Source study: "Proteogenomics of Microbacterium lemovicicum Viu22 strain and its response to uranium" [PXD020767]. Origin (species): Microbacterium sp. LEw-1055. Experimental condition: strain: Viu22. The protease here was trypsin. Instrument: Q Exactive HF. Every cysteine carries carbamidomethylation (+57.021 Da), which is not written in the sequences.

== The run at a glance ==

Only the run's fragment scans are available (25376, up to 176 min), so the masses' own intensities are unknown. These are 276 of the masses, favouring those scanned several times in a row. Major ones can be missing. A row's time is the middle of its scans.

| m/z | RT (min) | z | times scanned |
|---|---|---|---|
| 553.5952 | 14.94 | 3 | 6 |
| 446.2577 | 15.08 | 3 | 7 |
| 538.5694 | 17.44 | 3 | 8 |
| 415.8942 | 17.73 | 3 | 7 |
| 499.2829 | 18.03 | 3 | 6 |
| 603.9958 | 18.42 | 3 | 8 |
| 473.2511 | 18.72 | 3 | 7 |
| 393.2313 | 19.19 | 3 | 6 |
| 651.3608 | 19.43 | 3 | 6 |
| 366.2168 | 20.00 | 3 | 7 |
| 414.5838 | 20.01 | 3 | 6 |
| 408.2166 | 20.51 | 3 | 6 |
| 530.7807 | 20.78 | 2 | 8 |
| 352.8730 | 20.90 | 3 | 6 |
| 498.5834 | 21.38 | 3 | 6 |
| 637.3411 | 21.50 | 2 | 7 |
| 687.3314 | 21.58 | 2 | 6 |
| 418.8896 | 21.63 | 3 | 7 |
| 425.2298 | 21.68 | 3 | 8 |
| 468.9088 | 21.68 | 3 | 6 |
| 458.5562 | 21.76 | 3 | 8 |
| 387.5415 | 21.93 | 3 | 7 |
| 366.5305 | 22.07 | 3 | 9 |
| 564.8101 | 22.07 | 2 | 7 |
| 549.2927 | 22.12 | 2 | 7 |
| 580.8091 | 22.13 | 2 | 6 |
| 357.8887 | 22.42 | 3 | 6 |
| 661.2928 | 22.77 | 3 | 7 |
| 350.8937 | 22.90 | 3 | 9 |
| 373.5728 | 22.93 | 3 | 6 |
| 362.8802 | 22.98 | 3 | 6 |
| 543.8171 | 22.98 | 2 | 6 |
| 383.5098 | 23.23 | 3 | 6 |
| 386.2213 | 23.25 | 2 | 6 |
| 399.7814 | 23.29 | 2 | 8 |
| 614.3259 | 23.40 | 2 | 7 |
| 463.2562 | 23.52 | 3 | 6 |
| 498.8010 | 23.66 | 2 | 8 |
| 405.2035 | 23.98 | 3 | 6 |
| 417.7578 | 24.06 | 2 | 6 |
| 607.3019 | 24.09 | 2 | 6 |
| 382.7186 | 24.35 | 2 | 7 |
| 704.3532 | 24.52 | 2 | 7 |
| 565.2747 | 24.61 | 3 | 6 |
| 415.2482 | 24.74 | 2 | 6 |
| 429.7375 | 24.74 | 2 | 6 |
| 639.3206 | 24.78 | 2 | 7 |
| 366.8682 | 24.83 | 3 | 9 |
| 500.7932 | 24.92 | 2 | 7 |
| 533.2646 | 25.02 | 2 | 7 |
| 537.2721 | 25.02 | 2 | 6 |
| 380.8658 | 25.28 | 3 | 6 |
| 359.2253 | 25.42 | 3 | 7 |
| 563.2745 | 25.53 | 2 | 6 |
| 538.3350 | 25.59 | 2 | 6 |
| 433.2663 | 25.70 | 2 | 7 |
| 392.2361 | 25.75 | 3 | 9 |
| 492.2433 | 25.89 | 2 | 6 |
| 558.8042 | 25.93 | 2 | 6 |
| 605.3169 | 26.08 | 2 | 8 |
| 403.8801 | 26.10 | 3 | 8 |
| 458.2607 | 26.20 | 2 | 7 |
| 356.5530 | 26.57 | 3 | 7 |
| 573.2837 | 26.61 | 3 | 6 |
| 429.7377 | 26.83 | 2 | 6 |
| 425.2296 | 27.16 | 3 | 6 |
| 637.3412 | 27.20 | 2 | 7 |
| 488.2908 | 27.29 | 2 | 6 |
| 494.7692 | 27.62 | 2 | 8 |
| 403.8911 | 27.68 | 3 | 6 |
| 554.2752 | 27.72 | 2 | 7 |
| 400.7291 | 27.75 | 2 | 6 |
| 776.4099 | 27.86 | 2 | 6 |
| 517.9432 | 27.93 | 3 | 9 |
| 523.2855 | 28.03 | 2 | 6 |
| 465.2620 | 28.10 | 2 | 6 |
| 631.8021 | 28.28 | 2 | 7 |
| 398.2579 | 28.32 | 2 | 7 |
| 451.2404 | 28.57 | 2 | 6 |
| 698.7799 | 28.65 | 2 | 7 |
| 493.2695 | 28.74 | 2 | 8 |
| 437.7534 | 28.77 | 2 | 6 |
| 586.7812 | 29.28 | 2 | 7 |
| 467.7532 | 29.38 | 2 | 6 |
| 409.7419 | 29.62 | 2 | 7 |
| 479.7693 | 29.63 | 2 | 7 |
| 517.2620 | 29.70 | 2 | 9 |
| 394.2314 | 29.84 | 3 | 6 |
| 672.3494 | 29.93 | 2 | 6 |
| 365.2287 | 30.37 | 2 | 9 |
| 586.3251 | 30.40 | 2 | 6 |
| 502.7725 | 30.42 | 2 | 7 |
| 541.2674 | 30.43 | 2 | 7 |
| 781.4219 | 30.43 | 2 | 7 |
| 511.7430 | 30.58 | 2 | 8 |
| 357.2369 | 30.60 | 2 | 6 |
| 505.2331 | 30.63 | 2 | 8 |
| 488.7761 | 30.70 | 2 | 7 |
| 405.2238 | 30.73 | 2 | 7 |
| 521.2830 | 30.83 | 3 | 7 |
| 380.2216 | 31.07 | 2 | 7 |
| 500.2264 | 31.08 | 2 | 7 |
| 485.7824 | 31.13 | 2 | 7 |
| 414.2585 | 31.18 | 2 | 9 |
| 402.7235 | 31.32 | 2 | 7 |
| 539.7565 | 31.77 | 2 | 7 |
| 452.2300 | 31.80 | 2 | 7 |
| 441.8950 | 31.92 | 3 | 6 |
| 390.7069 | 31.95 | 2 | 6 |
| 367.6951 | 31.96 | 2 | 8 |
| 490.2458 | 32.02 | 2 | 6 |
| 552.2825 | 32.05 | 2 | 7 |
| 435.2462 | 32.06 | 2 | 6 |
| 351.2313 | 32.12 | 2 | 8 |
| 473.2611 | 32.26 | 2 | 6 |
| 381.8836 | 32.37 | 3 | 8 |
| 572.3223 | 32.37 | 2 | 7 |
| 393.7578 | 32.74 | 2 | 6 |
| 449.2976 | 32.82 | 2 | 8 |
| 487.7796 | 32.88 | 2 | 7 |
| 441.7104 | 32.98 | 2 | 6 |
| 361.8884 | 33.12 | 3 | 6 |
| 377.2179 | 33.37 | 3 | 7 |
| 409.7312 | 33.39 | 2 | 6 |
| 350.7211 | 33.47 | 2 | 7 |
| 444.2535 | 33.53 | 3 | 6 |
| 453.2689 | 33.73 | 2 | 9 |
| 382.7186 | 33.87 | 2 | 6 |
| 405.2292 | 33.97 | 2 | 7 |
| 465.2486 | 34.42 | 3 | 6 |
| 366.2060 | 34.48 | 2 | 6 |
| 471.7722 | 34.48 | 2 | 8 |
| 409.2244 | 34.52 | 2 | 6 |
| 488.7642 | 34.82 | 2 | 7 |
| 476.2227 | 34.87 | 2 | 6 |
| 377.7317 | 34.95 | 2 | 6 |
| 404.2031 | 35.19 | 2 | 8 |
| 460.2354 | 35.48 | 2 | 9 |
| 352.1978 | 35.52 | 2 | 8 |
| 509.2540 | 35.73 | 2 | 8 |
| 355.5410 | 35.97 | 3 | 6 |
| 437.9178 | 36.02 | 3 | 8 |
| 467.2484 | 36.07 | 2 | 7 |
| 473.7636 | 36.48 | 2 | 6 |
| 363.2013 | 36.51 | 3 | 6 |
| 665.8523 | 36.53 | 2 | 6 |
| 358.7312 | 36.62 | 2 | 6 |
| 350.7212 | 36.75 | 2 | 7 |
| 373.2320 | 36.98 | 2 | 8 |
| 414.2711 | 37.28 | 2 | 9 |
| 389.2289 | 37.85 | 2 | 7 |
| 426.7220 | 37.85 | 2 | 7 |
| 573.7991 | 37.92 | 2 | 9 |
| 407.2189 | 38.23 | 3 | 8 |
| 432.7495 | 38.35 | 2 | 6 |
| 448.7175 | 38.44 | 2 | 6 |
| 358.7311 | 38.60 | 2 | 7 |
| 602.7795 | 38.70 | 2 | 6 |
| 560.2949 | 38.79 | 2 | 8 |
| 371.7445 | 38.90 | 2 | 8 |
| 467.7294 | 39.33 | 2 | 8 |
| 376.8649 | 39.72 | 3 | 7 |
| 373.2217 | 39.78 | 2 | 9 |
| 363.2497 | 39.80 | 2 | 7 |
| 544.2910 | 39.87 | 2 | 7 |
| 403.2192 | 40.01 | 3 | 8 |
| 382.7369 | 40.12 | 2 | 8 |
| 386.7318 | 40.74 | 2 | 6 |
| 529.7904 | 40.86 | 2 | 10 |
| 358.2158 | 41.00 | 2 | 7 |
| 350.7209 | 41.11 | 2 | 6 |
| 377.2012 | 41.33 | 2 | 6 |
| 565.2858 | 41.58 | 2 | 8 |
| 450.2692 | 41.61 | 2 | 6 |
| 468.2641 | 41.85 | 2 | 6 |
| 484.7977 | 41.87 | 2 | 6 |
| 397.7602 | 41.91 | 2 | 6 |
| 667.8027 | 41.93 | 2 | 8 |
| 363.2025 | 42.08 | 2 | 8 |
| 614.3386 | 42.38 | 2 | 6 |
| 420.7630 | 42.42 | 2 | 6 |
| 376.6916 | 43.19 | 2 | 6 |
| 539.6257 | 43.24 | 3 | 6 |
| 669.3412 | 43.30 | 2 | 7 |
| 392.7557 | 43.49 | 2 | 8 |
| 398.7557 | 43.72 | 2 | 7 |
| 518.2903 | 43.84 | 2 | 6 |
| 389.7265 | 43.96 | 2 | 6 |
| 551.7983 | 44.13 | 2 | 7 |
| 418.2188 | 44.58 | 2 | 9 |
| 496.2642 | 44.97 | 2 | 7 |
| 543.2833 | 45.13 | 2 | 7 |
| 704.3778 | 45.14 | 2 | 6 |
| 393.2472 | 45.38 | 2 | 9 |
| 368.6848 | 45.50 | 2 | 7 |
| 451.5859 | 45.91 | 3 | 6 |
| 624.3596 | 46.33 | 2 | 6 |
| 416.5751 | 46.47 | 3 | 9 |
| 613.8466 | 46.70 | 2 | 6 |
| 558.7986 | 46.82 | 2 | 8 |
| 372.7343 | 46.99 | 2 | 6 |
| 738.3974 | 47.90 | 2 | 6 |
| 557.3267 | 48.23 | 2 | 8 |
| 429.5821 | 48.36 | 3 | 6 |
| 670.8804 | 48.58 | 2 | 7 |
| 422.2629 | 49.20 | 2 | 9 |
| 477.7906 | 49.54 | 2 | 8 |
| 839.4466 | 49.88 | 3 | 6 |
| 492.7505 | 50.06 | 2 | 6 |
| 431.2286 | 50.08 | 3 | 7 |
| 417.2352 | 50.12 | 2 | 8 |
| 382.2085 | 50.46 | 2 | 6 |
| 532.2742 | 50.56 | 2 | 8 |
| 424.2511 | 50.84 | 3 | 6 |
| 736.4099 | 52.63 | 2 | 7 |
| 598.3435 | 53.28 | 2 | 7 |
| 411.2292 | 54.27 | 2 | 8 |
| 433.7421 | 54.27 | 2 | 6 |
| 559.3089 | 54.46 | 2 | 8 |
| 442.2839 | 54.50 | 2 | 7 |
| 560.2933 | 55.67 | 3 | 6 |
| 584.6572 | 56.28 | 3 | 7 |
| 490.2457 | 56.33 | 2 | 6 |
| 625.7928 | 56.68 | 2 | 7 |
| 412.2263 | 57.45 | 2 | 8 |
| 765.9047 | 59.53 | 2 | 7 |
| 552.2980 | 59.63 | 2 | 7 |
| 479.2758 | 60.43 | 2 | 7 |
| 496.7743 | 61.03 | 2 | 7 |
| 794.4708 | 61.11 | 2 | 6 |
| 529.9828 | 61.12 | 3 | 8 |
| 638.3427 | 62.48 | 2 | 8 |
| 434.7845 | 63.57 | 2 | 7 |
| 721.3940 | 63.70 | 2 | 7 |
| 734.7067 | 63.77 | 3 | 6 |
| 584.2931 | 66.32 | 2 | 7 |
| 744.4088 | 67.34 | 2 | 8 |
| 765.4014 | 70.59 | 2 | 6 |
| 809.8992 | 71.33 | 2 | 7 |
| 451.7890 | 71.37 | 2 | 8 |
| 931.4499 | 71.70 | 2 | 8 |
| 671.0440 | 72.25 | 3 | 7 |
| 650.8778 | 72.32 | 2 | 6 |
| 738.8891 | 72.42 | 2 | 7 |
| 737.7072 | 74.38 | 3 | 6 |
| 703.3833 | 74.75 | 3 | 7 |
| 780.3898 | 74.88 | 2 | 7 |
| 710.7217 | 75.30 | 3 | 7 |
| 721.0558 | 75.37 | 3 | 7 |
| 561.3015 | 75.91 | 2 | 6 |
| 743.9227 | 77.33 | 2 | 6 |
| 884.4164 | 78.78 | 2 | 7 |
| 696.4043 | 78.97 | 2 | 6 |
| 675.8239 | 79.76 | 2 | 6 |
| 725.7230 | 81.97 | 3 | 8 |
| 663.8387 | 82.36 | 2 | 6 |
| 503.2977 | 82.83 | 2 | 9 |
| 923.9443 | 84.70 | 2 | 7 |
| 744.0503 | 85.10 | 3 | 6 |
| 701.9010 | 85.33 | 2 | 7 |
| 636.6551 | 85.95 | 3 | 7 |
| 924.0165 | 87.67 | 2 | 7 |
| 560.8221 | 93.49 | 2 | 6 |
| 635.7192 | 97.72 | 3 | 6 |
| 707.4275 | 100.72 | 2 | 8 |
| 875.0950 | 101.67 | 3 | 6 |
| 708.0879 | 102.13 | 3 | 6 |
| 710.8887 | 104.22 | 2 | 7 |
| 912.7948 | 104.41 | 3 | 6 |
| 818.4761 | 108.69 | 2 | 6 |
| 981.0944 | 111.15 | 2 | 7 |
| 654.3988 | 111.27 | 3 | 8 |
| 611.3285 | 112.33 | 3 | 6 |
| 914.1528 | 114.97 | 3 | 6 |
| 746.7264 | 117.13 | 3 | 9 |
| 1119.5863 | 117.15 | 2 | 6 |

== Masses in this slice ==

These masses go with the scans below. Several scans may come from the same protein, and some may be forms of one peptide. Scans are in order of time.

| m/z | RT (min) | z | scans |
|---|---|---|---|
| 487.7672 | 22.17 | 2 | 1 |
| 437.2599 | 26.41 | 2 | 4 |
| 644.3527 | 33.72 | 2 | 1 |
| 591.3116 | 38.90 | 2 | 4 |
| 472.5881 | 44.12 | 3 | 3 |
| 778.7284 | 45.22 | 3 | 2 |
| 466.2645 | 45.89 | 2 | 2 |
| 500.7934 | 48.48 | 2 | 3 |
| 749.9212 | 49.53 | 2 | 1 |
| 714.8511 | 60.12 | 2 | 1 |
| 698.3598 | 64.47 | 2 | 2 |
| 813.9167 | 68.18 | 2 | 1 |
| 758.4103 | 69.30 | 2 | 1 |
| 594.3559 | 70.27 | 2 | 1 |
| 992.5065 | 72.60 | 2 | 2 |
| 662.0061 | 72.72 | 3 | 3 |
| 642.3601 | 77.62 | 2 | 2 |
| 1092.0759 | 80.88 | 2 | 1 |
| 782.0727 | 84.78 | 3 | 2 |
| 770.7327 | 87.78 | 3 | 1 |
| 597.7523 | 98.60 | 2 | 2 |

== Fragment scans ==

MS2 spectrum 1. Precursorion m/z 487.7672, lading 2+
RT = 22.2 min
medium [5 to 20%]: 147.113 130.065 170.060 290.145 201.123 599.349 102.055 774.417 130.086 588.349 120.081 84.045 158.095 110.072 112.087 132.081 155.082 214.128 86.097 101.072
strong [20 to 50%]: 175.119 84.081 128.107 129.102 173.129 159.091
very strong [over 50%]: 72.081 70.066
Match: VTDAVSGVAR
Assignment confidence: fairly high, 90%
Other contenders: n/a
Peak assignments:
175.119 y1
588.349 y6
774.417 y8
201.123 b2
158.095 y1-17
173.129 a2
72.081 V immonium
112.087 R-17 immonium

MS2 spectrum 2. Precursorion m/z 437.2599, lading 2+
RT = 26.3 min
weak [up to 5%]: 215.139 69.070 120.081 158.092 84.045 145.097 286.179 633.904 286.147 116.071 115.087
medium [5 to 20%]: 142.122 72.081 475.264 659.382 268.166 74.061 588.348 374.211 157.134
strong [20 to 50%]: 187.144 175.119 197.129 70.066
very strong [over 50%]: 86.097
Match: ITALTAGAR
Assignment confidence: high, 99%
Other contenders: n/a
Peak assignments:
175.119 y1
374.211 y4
475.264 y5
588.348 y6
659.382 y7
215.139 b2
286.179 b3
158.092 y1-17
286.147 y3-17
197.129 b2-18
268.166 b3-18
187.144 a2
74.061 T immonium
86.097 L/I immonium

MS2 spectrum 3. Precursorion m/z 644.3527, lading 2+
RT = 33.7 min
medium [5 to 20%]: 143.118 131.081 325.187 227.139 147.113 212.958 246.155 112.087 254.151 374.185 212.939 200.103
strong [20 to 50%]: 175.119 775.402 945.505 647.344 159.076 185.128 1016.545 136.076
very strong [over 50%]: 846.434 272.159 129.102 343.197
Match: SALAVAQSSQVAR
Assignment confidence: high, 99%
Other contenders: n/a
Peak assignments:
175.119 y1
246.155 y2
647.344 y6
775.402 y7
846.434 y8
945.505 y9
1016.545 y10
159.076 b2
272.159 b3
343.197 b4
254.151 b3-18
325.187 b4-18
131.081 a2
185.128 int(AL)
200.103 int(AQ)
112.087 R-17 immonium

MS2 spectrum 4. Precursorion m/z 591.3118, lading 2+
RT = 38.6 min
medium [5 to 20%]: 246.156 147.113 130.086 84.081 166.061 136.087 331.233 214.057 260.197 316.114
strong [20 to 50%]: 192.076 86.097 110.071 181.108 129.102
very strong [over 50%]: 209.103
Match: AHVDAIDEALK
Assignment confidence: fairly high, 90%
Other contenders: n/a
Peak assignments:
147.113 y1
260.197 y2
331.233 y3
209.103 b2
129.102 y1-18
130.086 y1-17
181.108 a2
316.114 int(DEA)
84.081 K-17 immonium
86.097 L/I immonium
110.071 H immonium

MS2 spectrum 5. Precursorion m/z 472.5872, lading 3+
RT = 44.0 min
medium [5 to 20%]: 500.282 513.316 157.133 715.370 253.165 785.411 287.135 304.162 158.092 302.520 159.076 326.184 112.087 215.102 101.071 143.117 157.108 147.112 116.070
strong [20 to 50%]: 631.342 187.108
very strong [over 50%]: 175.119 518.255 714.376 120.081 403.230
Match: LRETVDALDVER
Assignment confidence: high, 99%
Other contenders: n/a
Peak assignments:
175.119 y1
304.162 y2
403.230 y3
518.255 y4
631.342 y5
500.282 b4
714.376 b6
785.411 b7
157.108 y1-18
158.092 y1-17
287.135 y2-17
253.165 b2-17
187.108 int(VD-28)
215.102 int(VD)
112.087 R-17 immonium

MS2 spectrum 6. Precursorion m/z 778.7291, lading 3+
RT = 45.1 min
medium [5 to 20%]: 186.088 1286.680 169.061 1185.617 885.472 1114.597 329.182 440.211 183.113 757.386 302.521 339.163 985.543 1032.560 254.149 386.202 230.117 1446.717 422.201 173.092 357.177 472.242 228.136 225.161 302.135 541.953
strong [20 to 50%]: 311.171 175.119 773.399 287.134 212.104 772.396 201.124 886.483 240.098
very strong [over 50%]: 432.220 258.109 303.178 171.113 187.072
Match: EGAVTGQVEPGAEPVRPIDEQR
Assignment confidence: fairly high, 90%
Other contenders: n/a
Peak assignments:
175.119 y1
303.178 y2
432.220 y3
757.386 y6
187.072 b2
258.109 b3
357.177 b4
169.061 b2-18
240.098 b3-18
339.163 b4-18
440.211 b5-18
885.472 b18-18^2
230.117 a3
329.182 a4
171.113 int(AV)
183.113 int(VT-18)
186.088 int(GQ)
201.124 int(VT)
228.136 int(QV)
287.134 int(TGQ)
386.202 int(VTGQ)

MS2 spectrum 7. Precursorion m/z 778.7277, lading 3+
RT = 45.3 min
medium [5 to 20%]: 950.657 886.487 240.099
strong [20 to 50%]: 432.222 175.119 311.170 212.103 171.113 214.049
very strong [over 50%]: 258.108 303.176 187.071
The same precursor as scan 6 and at about the same time. The peaks in common include that scan's b2, b3, y1, y2 and y3.
Match: EGAVTGQVEPGAEPVRPIDEQR
Assignment confidence: low, 60%
Other contenders: none of these - low, 40%
Peak assignments:
175.119 y1
303.176 y2
432.222 y3
187.071 b2
258.108 b3
240.099 b3-18
171.113 int(AV)

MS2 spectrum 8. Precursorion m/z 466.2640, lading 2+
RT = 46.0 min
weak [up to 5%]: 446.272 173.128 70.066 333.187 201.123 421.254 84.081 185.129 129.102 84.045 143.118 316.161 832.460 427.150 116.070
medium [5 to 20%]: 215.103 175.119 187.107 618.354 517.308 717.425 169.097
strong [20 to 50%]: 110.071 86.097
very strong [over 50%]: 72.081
Match: VDVTALASR
Assignment confidence: high, 99%
Other contenders: n/a
Peak assignments:
175.119 y1
333.187 y3
446.272 y4
517.308 y5
618.354 y6
717.425 y7
215.103 b2
316.161 y3-17
187.107 a2
173.128 int(VT-28)
185.129 int(AL)
201.123 int(VT)
72.081 V immonium
86.097 L/I immonium

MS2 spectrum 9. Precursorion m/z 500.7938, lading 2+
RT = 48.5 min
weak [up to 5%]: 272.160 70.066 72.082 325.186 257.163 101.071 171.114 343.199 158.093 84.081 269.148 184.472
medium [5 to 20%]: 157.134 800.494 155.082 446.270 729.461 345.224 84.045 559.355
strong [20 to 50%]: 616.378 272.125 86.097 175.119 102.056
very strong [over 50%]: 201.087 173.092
Match: AEALGLTAVR
Assignment confidence: high, 99%
Other contenders: n/a
Peak assignments:
175.119 y1
345.224 y3
446.270 y4
559.355 y5
616.378 y6
729.461 y7
800.494 y8
201.087 b2
272.125 b3
158.093 y1-17
257.163 y2-17
173.092 a2
171.114 int(LG)
272.160 int(GLT)
343.199 int(GLTA)
72.082 V immonium
84.045 E-18 immonium
86.097 L/I immonium
102.056 E immonium

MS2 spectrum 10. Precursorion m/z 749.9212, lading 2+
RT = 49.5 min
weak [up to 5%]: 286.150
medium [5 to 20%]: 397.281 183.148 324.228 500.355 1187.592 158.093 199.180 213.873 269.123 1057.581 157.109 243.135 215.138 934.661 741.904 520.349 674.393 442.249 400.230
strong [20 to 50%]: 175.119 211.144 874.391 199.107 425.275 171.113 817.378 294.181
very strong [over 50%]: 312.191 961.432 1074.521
Match: ERRDELAEIIVR
Assignment confidence: fairly high, 90%
Other contenders: n/a
Peak assignments:
175.119 y1
500.355 y4
1057.581 y9
286.150 b2
442.249 b3
157.109 y1-18
158.093 y1-17
269.123 b2-17
Probable second peptide in the scan: TPLIISGPSSGEANR [z=2] - b2 199.107, b3 312.191, b4 425.275, y8 817.378, y10 961.432, y11 1074.521, y12 1187.592

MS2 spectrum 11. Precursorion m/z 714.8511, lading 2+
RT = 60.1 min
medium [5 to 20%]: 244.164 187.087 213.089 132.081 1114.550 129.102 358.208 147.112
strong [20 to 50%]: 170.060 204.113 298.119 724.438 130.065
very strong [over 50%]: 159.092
Match: WQSGDMPVGINPK
Assignment confidence: fairly high, 90%
Other contenders: n/a
Peak assignments:
147.112 y1
244.164 y2
358.208 y3
724.438 y7
1114.550 y11
129.102 y1-18
298.119 b2-17
159.092 W immonium

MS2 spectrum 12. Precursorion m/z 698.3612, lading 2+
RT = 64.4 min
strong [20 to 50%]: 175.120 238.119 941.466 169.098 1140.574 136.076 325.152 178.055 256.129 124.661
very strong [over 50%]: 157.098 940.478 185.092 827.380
Match: SPASLLTTYSAER
Assignment confidence: fairly high, 90%
Other contenders: n/a
Peak assignments:
175.120 y1
827.380 y7
940.478 y8
1140.574 y10
185.092 b2
256.129 b3
238.119 b3-18
325.152 b4-18
157.098 a2
169.098 int(PA)
136.076 Y immonium

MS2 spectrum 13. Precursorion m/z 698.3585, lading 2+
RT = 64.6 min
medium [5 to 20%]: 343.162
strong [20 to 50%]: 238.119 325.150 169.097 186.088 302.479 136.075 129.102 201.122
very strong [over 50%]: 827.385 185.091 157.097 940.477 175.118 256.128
The same precursor as scan 12 and at about the same time. The peaks in common include that scan's b2, b3, y1, y7 and y8.
Match: SPASLLTTYSAER
Assignment confidence: high, 99%
Other contenders: n/a
Peak assignments:
175.118 y1
827.385 y7
940.477 y8
185.091 b2
256.128 b3
343.162 b4
238.119 b3-18
325.150 b4-18
157.097 a2
169.097 int(PA)
201.122 int(SL)
136.075 Y immonium

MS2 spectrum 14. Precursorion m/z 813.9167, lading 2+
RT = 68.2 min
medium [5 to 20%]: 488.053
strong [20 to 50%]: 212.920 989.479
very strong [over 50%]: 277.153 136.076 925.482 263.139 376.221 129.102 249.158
Match: YLVYVPAGAM(ox)NGISR
Assignment confidence: low, 60%
Other contenders: none of these - low, 40%
Peak assignments:
989.479 y10
277.153 b2
376.221 b3
925.482 y10-64
249.158 a2
263.139 int(VY)
136.076 Y immonium

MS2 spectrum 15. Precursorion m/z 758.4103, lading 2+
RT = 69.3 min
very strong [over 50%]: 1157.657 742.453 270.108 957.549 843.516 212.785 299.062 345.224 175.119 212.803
Match: ASEASLNTGLQVLGR
Assignment confidence: fairly high, 90%
Other contenders: n/a
Peak assignments:
175.119 y1
345.224 y3
742.453 y7
843.516 y8
957.549 y9
1157.657 y11
270.108 b3-18

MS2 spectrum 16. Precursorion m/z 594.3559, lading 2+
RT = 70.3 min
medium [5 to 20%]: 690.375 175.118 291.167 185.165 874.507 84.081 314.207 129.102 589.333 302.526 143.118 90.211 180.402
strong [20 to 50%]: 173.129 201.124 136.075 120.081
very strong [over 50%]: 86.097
Match: SLIALTGGIASGK
Assignment confidence: fairly high, 90%
Other contenders: n/a
Peak assignments:
291.167 y3
589.333 y7
690.375 y8
874.507 y10
201.124 b2
314.207 b3
129.102 y1-18
173.129 a2
84.081 K-17 immonium
86.097 L/I immonium

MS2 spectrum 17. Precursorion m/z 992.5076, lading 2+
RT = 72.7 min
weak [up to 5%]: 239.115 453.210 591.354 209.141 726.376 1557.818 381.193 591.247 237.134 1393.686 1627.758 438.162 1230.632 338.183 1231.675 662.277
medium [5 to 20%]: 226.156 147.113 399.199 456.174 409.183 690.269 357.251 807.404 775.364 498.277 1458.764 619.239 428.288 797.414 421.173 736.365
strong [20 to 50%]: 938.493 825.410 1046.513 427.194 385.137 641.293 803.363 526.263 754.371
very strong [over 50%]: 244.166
Match: TSTHVDLALPGDDAYALPK
Assignment confidence: high, 99%
Other contenders: n/a
Peak assignments:
147.113 y1
244.166 y2
357.251 y3
428.288 y4
591.354 y5
1046.513 y10
1230.632 y12
1458.764 y14
1557.818 y15
427.194 b4
526.263 b5
641.293 b6
754.371 b7
825.410 b8
938.493 b9
1393.686 b14
1627.758 b16
226.156 y2-18
409.183 b4-18
736.365 b7-18
807.404 b8-18
399.199 a4
726.376 a7
797.414 a8
209.141 int(HV-28)
237.134 int(HV)
239.115 int(TH)
338.183 int(THV)
385.137 int(PGDD)
421.173 int(DAYA)
453.210 int(THVD)
456.174 int(PGDDA)
619.239 int(PGDDAY)

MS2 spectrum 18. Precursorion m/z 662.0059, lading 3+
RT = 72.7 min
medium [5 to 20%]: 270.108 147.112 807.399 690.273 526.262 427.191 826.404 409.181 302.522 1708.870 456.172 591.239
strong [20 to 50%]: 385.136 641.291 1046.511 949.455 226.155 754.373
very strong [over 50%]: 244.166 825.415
The same neutral mass as scan 17, at another charge and at about the same time. The peaks in common include scan 17's b4, b5, b6, b7, b8, y1, y2 and y10.
Match: TSTHVDLALPGDDAYALPK
Assignment confidence: high, 99%
Other contenders: n/a
Peak assignments:
147.112 y1
244.166 y2
949.455 y9
1046.511 y10
427.191 b4
526.262 b5
641.291 b6
754.373 b7
825.415 b8
226.155 y2-18
409.181 b4-18
807.399 b8-18
270.108 int(PGD)
385.136 int(PGDD)
456.172 int(PGDDA)

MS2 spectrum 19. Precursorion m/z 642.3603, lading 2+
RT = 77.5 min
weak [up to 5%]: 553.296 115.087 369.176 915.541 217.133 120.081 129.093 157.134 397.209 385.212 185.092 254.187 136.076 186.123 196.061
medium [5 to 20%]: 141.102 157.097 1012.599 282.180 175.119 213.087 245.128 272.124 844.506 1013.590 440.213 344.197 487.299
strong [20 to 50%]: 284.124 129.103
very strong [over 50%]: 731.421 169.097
Match: GVDPAIPFVAAAR
Assignment confidence: high, 99%
Other contenders: n/a
Peak assignments:
175.119 y1
487.299 y5
731.421 y7
844.506 y8
915.541 y9
1012.599 y10
157.097 b2
272.124 b3
369.176 b4
440.213 b5
553.296 b6
129.103 a2
141.102 int(PA-28)
169.097 int(PA)
185.092 int(DP-28)
213.087 int(DP)
217.133 int(PF-28)
245.128 int(PF)
282.180 int(PAI)
284.124 int(DPA)
344.197 int(PFV)
397.209 int(DPAI)
120.081 F immonium

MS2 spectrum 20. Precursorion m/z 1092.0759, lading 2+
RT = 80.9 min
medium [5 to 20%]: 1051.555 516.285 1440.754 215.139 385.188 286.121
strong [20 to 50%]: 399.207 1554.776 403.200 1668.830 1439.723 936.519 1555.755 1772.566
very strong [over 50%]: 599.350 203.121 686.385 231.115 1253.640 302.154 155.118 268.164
Match: VMATLLDSVTTDHISPAGNIK
Assignment confidence: high, 99%
Other contenders: n/a
Peak assignments:
599.350 y6
686.385 y7
936.519 y9
1051.555 y10
1253.640 y12
1439.723 y14
1554.776 y15
231.115 b2
302.154 b3
403.200 b4
516.285 b5
385.188 b4-18
203.121 a2
215.139 int(TL)

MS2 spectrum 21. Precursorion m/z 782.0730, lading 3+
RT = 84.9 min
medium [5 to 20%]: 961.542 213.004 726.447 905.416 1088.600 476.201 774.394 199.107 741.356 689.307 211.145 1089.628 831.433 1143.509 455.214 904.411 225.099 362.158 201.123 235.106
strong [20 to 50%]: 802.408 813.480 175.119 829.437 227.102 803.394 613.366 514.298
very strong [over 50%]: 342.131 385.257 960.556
Match: SHHNVGGLPEDLQFSLVEPLR
Assignment confidence: high, 99%
Other contenders: n/a
Peak assignments:
175.119 y1
385.257 y3
514.298 y4
613.366 y5
726.447 y6
813.480 y7
960.556 y8
1088.600 y9
225.099 b2
362.158 b3
476.201 b4
689.307 b7
802.408 b8
1143.509 b11
199.107 int(PE-28)
201.123 int(SL)
211.145 int(LP)
227.102 int(PE)
235.106 int(FS)
342.131 int(PED)
455.214 int(LPED)

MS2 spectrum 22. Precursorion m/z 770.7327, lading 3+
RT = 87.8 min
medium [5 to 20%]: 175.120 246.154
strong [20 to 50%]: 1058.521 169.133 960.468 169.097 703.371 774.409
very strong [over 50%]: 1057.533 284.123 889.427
Match: LGTIIDDSLEPVPADASAAEVAR
Assignment confidence: fairly high, 90%
Other contenders: n/a
Peak assignments:
175.120 y1
246.154 y2
703.371 y7
774.409 y8
889.427 y9
960.468 y10
1057.533 b10
169.097 int(PA)
284.123 int(PAD)

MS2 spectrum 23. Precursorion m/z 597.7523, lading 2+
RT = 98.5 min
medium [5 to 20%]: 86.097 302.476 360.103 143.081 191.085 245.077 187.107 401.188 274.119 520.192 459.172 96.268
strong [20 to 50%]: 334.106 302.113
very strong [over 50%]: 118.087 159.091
Match: SMDWVDEDVV
Assignment confidence: fairly high, 90%
Other contenders: n/a
Peak assignments:
118.087 y1
334.106 b3
520.192 b4
191.085 a2
245.077 int(DE)
274.119 int(DW-28)
302.113 int(DW)
360.103 int(DED)
459.172 int(VDED)
159.091 W immonium

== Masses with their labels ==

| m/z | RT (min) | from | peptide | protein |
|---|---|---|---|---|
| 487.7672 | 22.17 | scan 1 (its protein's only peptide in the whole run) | VTDAVSGVAR | cmk (rests on one peptide) |
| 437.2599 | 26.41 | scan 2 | ITALTAGAR | - |
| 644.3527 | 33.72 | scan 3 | SALAVAQSSQVAR | - |
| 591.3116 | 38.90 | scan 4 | AHVDAIDEALK | - |
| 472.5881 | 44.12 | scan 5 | LRETVDALDVER | - |
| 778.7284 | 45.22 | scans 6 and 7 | EGAVTGQVEPGAEPVRPIDEQR | - |
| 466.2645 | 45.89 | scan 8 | VDVTALASR | - |
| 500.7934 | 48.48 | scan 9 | AEALGLTAVR | - |
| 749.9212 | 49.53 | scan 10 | ERRDELAEIIVR | - |
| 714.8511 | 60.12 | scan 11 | WQSGDMPVGINPK | - |
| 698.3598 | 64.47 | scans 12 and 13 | SPASLLTTYSAER | - |
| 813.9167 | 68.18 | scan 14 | YLVYVPAGAM(ox)NGISR (uncertain) | - |
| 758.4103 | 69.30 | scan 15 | ASEASLNTGLQVLGR | - |
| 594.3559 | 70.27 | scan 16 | SLIALTGGIASGK | - |
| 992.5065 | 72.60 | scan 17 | TSTHVDLALPGDDAYALPK | - |
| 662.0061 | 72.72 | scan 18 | TSTHVDLALPGDDAYALPK | - |
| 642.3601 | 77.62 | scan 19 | GVDPAIPFVAAAR | - |
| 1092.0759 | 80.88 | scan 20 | VMATLLDSVTTDHISPAGNIK | - |
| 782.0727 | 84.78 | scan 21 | SHHNVGGLPEDLQFSLVEPLR | - |
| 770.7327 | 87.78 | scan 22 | LGTIIDDSLEPVPADASAAEVAR | - |
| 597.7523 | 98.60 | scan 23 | SMDWVDEDVV | - |